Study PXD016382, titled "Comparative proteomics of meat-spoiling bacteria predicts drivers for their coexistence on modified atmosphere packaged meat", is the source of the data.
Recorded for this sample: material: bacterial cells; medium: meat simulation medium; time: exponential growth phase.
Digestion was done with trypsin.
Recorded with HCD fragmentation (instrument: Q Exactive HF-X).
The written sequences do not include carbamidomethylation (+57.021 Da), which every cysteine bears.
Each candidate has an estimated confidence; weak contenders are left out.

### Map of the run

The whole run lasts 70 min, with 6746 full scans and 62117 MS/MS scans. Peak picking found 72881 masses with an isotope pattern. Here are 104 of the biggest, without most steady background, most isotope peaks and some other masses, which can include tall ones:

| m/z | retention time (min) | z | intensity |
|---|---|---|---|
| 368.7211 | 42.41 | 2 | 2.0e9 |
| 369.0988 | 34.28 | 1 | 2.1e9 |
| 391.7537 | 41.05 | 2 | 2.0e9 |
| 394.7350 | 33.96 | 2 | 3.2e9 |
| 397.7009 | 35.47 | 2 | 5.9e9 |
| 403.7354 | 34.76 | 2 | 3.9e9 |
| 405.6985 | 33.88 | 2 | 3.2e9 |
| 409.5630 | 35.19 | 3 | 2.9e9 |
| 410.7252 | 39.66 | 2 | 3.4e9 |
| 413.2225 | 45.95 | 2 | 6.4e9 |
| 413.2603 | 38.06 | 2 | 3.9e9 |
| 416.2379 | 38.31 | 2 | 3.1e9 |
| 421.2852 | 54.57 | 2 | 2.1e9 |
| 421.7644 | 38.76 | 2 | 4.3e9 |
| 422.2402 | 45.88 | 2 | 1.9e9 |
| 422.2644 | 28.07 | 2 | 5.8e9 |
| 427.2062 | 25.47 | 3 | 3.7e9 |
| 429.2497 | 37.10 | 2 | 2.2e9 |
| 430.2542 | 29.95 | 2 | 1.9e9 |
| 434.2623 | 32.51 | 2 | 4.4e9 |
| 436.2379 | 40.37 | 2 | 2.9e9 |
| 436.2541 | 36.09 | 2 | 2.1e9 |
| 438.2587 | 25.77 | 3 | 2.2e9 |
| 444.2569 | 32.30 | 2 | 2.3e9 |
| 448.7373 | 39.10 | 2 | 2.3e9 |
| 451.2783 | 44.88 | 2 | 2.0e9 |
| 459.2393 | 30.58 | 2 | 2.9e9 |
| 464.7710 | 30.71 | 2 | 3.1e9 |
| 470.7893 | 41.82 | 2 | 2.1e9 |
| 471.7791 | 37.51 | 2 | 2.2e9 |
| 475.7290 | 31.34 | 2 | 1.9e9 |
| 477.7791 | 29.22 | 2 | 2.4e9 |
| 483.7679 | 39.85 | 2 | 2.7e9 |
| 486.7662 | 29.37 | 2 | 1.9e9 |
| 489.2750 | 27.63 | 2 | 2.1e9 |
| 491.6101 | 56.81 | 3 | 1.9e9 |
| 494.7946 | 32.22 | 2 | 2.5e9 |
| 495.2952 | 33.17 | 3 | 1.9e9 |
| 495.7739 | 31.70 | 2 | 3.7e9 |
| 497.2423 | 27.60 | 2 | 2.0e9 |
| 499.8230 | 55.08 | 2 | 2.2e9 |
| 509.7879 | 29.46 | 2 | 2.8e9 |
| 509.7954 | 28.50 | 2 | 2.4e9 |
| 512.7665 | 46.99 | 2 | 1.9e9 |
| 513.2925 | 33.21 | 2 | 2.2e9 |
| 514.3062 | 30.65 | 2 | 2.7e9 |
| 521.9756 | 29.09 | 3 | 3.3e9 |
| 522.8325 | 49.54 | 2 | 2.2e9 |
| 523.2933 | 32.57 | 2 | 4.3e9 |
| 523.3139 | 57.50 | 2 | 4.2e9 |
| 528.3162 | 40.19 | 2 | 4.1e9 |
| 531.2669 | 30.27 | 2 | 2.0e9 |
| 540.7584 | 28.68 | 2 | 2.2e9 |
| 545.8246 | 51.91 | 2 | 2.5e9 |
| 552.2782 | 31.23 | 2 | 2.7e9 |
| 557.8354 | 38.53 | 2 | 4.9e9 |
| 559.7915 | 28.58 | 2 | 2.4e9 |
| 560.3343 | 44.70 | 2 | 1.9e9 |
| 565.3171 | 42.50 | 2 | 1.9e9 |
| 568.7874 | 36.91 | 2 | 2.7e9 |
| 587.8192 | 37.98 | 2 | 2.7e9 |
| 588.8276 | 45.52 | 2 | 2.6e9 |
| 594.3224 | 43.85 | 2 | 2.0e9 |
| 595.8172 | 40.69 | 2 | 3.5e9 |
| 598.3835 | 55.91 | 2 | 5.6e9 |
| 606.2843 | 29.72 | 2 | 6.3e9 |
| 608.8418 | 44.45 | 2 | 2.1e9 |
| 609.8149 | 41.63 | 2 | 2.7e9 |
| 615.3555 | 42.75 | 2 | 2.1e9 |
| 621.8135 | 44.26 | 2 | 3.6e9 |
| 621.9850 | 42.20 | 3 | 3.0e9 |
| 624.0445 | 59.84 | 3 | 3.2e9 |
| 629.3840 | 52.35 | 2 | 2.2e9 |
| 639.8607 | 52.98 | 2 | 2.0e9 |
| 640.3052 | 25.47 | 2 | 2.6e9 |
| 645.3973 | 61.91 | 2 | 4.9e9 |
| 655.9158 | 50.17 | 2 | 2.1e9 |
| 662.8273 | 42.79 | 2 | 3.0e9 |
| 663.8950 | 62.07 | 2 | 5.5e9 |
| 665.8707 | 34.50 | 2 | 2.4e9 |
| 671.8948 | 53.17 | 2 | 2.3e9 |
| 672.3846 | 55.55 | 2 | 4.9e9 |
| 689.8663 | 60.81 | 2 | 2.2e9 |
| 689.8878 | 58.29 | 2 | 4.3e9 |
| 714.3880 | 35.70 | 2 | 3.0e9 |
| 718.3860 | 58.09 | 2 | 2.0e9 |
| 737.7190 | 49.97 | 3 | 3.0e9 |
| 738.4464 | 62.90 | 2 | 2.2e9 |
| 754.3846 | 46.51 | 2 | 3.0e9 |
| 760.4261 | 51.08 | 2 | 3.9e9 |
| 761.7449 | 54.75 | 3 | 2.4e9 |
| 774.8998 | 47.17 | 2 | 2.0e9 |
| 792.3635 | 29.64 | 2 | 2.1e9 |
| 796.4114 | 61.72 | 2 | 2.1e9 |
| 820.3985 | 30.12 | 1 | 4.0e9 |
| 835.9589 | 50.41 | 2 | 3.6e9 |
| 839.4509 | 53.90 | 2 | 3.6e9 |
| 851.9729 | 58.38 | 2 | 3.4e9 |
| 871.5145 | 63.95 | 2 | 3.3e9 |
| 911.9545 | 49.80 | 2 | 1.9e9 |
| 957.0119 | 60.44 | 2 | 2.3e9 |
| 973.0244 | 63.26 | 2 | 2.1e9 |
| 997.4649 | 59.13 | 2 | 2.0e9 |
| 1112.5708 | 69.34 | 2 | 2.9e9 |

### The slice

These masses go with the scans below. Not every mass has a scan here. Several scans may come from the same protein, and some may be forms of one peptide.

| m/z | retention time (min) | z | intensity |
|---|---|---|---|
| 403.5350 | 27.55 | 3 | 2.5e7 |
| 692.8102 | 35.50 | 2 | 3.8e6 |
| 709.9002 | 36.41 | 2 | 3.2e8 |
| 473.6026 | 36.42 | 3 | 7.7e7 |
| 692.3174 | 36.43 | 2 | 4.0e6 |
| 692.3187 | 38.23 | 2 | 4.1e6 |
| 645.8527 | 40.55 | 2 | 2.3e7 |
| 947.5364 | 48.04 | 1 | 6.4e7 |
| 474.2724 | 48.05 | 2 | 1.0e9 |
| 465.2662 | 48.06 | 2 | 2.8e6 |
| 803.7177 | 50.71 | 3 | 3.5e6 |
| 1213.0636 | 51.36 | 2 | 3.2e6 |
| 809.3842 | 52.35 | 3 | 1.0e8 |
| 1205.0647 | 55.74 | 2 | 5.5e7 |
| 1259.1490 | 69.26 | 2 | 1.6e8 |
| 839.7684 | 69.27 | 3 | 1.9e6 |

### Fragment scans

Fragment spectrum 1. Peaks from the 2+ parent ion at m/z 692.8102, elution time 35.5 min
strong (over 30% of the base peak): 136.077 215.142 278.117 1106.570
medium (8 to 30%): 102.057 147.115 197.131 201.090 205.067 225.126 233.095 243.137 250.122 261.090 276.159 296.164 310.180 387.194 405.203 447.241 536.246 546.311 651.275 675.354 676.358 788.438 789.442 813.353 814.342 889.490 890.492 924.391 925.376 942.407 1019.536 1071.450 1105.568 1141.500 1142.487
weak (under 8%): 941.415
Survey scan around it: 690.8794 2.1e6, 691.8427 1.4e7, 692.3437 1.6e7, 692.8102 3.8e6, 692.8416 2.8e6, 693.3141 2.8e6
Explained peaks: y1 +K = 147.12; y2 +E = 276.16; y3 +E = 405.20; y4 +M = 536.25; y5 +N(deam) = 651.28; y6 +Y = 814.34; y7 +Q = 942.41; y8 +E = 1071.45; y9 +A = 1142.49; b2 +EL = 243.14; y3-H2O = 387.19; y7-H2O = 924.39; y7-NH3 = 925.38; b2-H2O = 225.13; b3-H2O = 296.16; a1 = 102.06; a2 = 215.14; int(AE) = 201.09; imm Y = 136.08
Leading candidate: ELAEQYN(deam)MEEK 0.99
From: Trigger factor (tig, A0A4R9CHU2)

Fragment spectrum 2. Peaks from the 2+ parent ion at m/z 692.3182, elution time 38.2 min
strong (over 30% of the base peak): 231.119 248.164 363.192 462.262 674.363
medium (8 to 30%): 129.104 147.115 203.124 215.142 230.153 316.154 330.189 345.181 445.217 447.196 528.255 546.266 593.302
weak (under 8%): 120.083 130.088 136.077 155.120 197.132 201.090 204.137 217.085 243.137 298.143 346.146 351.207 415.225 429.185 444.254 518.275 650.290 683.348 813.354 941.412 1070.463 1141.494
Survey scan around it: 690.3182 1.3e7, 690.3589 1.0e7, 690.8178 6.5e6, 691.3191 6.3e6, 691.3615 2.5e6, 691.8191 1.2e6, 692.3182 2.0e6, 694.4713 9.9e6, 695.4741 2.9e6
Against scan 1, this peptide measures about 0.98 Da lighter. Shared peaks include scan 1's b2 and y1. Moved by the same mass: scan 1's y5 to 650.29, y6 to 813.35, y7 to 941.41, y8 to 1070.46, y9 to 1141.49.
Explained peaks: y1 +K = 147.12; y5 = 650.29; y6 +Y = 813.35; y7 +Q = 941.41; y8 +E = 1070.46; y9 +A = 1141.49; b2 +EL = 243.14; y1-H2O = 129.10; y1-NH3 = 130.09; a2 = 215.14; imm Y = 136.08
Leading candidate: ELAEQYNMEEK 0.90
From: Trigger factor (tig, A0A4R9CHU2)

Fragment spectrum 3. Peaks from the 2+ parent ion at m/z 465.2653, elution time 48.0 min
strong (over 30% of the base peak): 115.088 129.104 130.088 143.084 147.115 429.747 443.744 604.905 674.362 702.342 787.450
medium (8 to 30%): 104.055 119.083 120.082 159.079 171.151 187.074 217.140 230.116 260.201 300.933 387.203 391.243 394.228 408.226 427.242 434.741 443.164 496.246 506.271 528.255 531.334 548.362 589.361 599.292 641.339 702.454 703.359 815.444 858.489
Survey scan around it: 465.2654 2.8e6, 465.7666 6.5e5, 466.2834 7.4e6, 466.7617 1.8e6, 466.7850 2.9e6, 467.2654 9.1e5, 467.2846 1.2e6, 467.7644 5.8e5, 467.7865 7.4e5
Explained peaks: y1 +K = 147.12; y2 +L = 260.20; y3 +M = 391.24; y4 +D = 506.27; y6 +S(-h2o)V = 674.36; y7 +L = 787.45; y7++ = 394.23; y8 +A = 858.49; y8++ = 429.75; b2 +AA = 143.08; y1-H2O = 129.10; y1-NH3 = 130.09; a2 = 115.09; imm M = 104.06
Leading candidate: AALS(-h2o)VDMLK 0.85; another sequence or form 0.15
From: Trigger factor (tig, A0A4R9CHU2)

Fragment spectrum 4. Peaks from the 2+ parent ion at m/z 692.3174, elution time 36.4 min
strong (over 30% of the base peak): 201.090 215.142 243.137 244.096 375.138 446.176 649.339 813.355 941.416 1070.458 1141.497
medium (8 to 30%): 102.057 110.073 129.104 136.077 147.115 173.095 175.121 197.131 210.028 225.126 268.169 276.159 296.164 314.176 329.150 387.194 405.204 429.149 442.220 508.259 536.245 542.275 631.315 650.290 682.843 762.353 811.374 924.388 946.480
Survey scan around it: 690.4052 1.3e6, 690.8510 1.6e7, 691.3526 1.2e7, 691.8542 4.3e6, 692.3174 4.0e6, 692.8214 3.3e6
The same precursor as scan 2, but 2 min earlier. Recurring here: that scan's b2, y1, y5, y6, y7, y8 and y9.
Explained peaks: y1 +K = 147.12; y2 +E = 276.16; y3 +E = 405.20; y4 +M = 536.25; y5 +N = 650.29; y6 +Y = 813.36; y7 +Q = 941.42; y8 +E = 1070.46; y9 +A = 1141.50; b2 +EL = 243.14; b3 +A = 314.18; y1-H2O = 129.10; y3-H2O = 387.19; y7-NH3 = 924.39; b2-H2O = 225.13; b3-H2O = 296.16; a1 = 102.06; a2 = 215.14; int(AE-CO) = 173.10; int(AE) = 201.09; int(AEQ) = 329.15; int(NME) = 375.14; imm Y = 136.08
Leading candidate: ELAEQYNMEEK 0.99
From: Trigger factor (tig, A0A4R9CHU2)

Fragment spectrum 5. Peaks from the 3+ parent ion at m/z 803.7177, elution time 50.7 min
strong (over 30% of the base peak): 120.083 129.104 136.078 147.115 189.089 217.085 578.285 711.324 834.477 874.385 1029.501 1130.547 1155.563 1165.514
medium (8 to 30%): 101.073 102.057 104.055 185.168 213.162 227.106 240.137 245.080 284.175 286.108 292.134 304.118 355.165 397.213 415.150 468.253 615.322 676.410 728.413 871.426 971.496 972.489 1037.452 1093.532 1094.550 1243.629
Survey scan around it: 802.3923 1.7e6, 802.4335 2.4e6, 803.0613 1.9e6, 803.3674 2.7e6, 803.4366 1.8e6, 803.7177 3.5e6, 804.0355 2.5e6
Explained peaks: y1 +K = 147.12; y2 +H = 284.18; y7 = 871.43; y9 +GT = 1029.50; y10 +T = 1130.55; y11 +L = 1243.63; b4 = 355.17; y1-H2O = 129.10; a3 = 240.14; imm Q = 101.07; imm E = 102.06; imm M = 104.06; imm Y = 136.08
Leading candidate: (pyro)-QGVSPEMYYQLTGTTEEDLHK 0.90
From: Trigger factor (tig, A0A4R9CHU2)

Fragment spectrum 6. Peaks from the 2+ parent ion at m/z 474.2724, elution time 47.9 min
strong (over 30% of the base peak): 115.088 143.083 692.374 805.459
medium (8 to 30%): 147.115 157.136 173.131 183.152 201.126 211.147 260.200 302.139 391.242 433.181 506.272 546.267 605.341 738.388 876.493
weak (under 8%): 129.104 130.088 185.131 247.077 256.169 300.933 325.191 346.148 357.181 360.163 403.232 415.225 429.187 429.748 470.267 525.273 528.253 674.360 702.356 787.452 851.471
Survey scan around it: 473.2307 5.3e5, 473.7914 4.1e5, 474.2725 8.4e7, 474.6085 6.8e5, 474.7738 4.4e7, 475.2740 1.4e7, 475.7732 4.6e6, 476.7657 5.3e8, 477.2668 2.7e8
Compared with scan 3, this peptide measures about 18.01 Da heavier. Recurring here: scan 3's b2, y1, y2, y3 and y4. Moved by the same mass, divided by the ion's charge: that scan's y6 to 692.37, y7 to 805.46, y7++ to 403.23, y8 to 876.49.
Explained peaks: y1 +K = 147.12; y2 +L = 260.20; y3 +M = 391.24; y4 +D = 506.27; y5 +V = 605.34; y6 +S = 692.37; y7 +L = 805.46; y7++ = 403.23; y8 +A = 876.49; b2 +AA = 143.08; b3 +L = 256.17; y1-H2O = 129.10; y1-NH3 = 130.09; y6-H2O = 674.36; y7-H2O = 787.45; y8-H2O++ = 429.75; b4-H2O = 325.19; a2 = 115.09; int(AL-CO) = 157.14; int(LS-CO) = 173.13; int(AL) = 185.13; int(LS) = 201.13; int(DM) = 247.08; int(SVD) = 302.14; int(VDM) = 346.15; int(DML) = 360.16; int(LSVD) = 415.23; int(SVDM) = 433.18
Leading candidate: AALSVDMLK 0.99
From: Trigger factor (tig, A0A4R9CHU2)

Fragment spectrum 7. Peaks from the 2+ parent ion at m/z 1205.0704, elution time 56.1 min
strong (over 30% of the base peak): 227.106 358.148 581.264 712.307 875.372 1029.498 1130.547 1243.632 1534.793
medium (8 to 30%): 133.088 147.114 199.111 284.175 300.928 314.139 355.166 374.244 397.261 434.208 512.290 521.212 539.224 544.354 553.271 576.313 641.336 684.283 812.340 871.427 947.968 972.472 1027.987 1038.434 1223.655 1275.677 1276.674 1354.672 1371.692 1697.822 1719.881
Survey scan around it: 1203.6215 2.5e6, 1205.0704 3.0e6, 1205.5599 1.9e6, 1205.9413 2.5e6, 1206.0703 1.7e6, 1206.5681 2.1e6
Same neutral mass as scan 5, at another charge, but 5 min later. The peaks in common include scan 5's b4, y1, y2, y7, y9, y10 and y11.
Explained peaks: y1 +K = 147.11; y2 +H = 284.18; y3 +L = 397.26; y4 +D = 512.29; y5 +E = 641.34; y7 +TE = 871.43; y8 +T = 972.47; y9 +G = 1029.50; y10 +T = 1130.55; y11 +L = 1243.63; y12 +Q = 1371.69; y14 +YY = 1697.82; y17++ +PEM = 1027.99; b4 = 355.17; b6 +PE = 581.26; b7 +M = 712.31; b8 +Y = 875.37; b9 +Y = 1038.43; y12-NH3 = 1354.67; b5-H2O = 434.21; a6 = 553.27; int(PE-CO) = 199.11; int(PE) = 227.11; int(SPE) = 314.14; int(PEM) = 358.15; int(PEMY) = 521.21; int(PEMYY) = 684.28; int(PEMYYQ) = 812.34
Leading candidate: (pyro)-QGVSPEMYYQLTGTTEEDLHK 0.99
From: Trigger factor (tig, A0A4R9CHU2)

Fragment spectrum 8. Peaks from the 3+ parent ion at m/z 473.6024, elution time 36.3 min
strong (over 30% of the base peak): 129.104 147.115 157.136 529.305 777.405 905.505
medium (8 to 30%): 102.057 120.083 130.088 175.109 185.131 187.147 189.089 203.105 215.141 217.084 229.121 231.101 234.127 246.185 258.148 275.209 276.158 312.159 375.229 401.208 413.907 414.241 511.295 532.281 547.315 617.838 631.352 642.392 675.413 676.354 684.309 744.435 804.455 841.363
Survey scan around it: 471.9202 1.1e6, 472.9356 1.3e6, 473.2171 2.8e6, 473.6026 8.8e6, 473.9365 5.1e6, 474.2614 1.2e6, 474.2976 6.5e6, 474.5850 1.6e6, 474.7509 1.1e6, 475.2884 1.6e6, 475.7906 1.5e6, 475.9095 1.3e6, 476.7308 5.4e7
Explained peaks: y1 +K = 147.12; y2 +E = 276.16; y3 +V = 375.23; y5 +TA = 547.32; y6 +E = 676.35; y7 +T = 777.41; b5 = 529.31; b6 +I = 642.39; y1-H2O = 129.10; y1-NH3 = 130.09; y2-H2O = 258.15; b5-H2O = 511.30; int(AIDT) = 401.21; imm E = 102.06
Leading candidate: KAIDTITETAVEK 0.99
From: Trigger factor (tig, A0A4R9CHU2)

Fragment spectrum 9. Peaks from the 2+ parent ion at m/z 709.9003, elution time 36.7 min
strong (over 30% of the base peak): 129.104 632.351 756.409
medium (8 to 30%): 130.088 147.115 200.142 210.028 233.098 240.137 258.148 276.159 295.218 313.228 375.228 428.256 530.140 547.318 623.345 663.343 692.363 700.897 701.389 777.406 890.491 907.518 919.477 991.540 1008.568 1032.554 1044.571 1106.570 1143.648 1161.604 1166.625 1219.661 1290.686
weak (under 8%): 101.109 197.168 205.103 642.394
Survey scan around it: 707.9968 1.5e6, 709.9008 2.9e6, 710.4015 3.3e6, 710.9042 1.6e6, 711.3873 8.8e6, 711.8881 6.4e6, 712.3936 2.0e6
The same neutral mass as scan 8, in a different charge state and at about the same time. The peaks in common include that scan's b6, y1, y2, y3, y5 and y7.
Explained peaks: y1 +K = 147.12; y2 +E = 276.16; y3 +V = 375.23; y5 +TA = 547.32; y7 +TE = 777.41; y8 +I = 890.49; y9 +T = 991.54; y10 +D = 1106.57; y11 +I = 1219.66; y12 +A = 1290.69; b2 +KA = 200.14; b3 +I = 313.23; b4 +D = 428.26; b6 +TI = 642.39; b10 = 1044.57; b11 +V = 1143.65; y1-H2O = 129.10; y1-NH3 = 130.09; y2-H2O = 258.15; b3-H2O = 295.22; a1 = 101.11; p-H2O++ = 700.90; p-NH3++ = 701.39
Leading candidate: KAIDTITETAVEK 0.99
From: Trigger factor (tig, A0A4R9CHU2)

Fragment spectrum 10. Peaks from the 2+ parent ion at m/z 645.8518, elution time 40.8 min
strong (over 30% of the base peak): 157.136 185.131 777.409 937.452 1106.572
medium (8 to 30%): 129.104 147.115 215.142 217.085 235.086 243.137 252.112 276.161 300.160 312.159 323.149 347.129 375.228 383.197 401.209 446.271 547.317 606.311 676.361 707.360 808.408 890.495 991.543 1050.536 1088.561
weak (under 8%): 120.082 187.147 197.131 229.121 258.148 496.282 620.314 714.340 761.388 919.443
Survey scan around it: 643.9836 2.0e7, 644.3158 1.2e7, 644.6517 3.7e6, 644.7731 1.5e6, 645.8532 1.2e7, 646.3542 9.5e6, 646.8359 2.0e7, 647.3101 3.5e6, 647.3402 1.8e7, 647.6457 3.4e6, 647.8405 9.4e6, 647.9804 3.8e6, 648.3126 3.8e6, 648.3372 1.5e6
Compared with scan 8, this peptide measures about 128.10 Da lighter. Recurring here: scan 8's y1, y2, y3, y5, y6 and y7. Moved by the same mass: that scan's b5 to 401.21 (b4 here).
Explained peaks: y1 +K = 147.12; y2 +E = 276.16; y3 +V = 375.23; y4 +A = 446.27; y5 +T = 547.32; y6 +E = 676.36; y7 +T = 777.41; y8 +I = 890.50; y9 +T = 991.54; y10 +D = 1106.57; b2 +AI = 185.13; b3 +D = 300.16; b4 +T = 401.21; y1-H2O = 129.10; y2-H2O = 258.15; y10-H2O = 1088.56; b4-H2O = 383.20; b5-H2O = 496.28; a2 = 157.14; int(TI-CO) = 187.15; int(TI-H2O) = 197.13; int(TI) = 215.14; int(DT) = 217.09; int(ID) = 229.12
Leading candidate: AIDTITETAVEK 0.99
From: Trigger factor (tig, A0A4R9CHU2)

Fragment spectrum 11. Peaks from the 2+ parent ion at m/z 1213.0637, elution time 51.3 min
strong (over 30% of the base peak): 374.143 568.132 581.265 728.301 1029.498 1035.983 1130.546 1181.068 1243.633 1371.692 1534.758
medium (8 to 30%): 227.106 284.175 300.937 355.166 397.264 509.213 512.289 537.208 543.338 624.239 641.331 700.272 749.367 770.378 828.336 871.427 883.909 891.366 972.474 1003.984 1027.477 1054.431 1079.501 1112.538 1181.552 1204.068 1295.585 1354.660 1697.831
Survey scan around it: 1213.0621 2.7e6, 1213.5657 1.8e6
Compared with scan 5, this peptide measures about 15.98 Da heavier. Shared peaks include scan 5's b4, y2, y7, y9, y10 and y11.
Explained peaks: y2 +HK = 284.18; y3 +L = 397.26; y4 +D = 512.29; y5 +E = 641.33; y6 +E = 770.38; y7 +T = 871.43; y8 +T = 972.47; y9 +G = 1029.50; y10 +T = 1130.55; y11 +L = 1243.63; y12 +Q = 1371.69; y13 +Y = 1534.76; y14 +Y = 1697.83; y17++ +PEM(ox) = 1035.98; y18++ +S = 1079.50; b4 = 355.17; b6 +PE = 581.27; b7 +M(ox) = 728.30; b8 +Y = 891.37; b9 +Y = 1054.43; b11 +QL = 1295.59; y10-H2O = 1112.54; y12-NH3 = 1354.66; y17-CH4SO++ = 1003.98; y17-NH3++ = 1027.48; p-CH4SO++ = 1181.07; int(PE) = 227.11; int(PEM(ox)) = 374.14; int(PEM(ox)Y) = 537.21; int(PEM(ox)YY) = 700.27; int(PEM(ox)YYQ) = 828.34
Leading candidate: (pyro)-QGVSPEM(ox)YYQLTGTTEEDLHK 0.99
From: Trigger factor (tig, A0A4R9CHU2)

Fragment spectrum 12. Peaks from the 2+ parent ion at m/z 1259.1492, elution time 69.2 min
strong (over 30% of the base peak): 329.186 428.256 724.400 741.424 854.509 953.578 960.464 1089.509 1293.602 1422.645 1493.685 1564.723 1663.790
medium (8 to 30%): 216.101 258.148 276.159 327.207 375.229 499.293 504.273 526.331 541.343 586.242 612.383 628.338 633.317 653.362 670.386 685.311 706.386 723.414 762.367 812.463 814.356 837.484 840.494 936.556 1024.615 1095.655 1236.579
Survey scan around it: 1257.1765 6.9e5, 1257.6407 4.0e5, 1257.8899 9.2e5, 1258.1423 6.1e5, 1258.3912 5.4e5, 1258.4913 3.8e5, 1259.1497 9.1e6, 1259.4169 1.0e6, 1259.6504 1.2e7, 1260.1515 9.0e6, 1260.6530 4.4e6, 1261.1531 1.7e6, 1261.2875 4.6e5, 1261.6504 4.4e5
Explained peaks: y2 +EK = 276.16; y3 +V = 375.23; y4 +E = 504.27; y5 +E = 633.32; y6 +E = 762.37; y8 +PT = 960.46; y9 +E = 1089.51; y10 +F = 1236.58; y11 +G = 1293.60; y12 +E = 1422.65; y13 +A = 1493.69; y14 +A = 1564.72; y15 +V = 1663.79; b2 +TN = 216.10; b3 +L = 329.19; b4 +V = 428.26; b5 +L = 541.34; b6 +E = 670.39; b7 +A = 741.42; b8 +I = 854.51; b9 +V = 953.58; b10 +A = 1024.62; b11 +A = 1095.66; y2-H2O = 258.15; b6-NH3 = 653.36; b7-H2O = 723.41; b7-NH3 = 724.40; b8-NH3 = 837.48; b9-NH3 = 936.56; int(NLV) = 327.21; int(PTEEE) = 586.24; int(PTEEEV) = 685.31
Leading candidate: TNLVLEAIVAAEGFEPTEEEVEK 0.99
From: Trigger factor (tig, A0A4R9CHU2)

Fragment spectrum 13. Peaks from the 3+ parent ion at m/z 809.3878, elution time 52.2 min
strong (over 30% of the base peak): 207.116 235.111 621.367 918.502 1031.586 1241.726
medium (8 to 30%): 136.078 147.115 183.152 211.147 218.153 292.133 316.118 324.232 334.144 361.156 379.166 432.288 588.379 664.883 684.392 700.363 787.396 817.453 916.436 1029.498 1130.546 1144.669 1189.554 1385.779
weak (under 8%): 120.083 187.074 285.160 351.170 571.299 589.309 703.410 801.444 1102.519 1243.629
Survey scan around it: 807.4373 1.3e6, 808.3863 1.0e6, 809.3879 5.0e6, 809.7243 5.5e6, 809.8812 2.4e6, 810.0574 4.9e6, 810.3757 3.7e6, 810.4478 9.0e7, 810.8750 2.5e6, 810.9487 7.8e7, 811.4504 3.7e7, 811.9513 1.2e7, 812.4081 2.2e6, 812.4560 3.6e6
Against scan 5, this peptide measures about 17.01 Da heavier. Recurring here: that scan's y1, y9, y10 and y11.
Explained peaks: y1 +K = 147.12; y9 = 1029.50; y10 +T = 1130.55; y11 +L = 1243.63; b3 +QGV = 285.16; imm Y = 136.08
Leading candidate: QGVSPEMYYQLTGTTEEDLHK 0.90
From: Trigger factor (tig, A0A4R9CHU2)

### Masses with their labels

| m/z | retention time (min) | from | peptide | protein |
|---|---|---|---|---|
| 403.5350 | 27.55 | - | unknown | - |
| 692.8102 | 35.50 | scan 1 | ELAEQYN(deam)MEEK | tig |
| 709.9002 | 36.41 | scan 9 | KAIDTITETAVEK | tig |
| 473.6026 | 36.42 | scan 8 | KAIDTITETAVEK | tig |
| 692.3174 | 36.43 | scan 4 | ELAEQYNMEEK | tig |
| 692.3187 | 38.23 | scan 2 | ELAEQYNMEEK | tig |
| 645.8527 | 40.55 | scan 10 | AIDTITETAVEK | tig |
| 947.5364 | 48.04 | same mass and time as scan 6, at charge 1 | AALSVDMLK | tig |
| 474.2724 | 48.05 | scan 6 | AALSVDMLK | tig |
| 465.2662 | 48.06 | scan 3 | AALS(-h2o)VDMLK | tig |
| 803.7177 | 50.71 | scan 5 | (pyro)-QGVSPEMYYQLTGTTEEDLHK | tig |
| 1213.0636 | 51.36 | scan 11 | (pyro)-QGVSPEM(ox)YYQLTGTTEEDLHK | tig |
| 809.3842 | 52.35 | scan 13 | QGVSPEMYYQLTGTTEEDLHK | tig |
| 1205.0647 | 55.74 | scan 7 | (pyro)-QGVSPEMYYQLTGTTEEDLHK | tig |
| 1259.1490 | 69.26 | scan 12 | TNLVLEAIVAAEGFEPTEEEVEK | tig |
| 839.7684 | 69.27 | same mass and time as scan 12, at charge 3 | TNLVLEAIVAAEGFEPTEEEVEK | tig |

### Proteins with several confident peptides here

- Scans 1, 2, 3, 4, 5, 6, 7, 8, 9, 10, 11, 12 and 13: 6 peptides of Trigger factor (tig, A0A4R9CHU2). These scans cover residues 327-347, 359-381, 385-395, 399-407 and 414-426 of its 426 residues.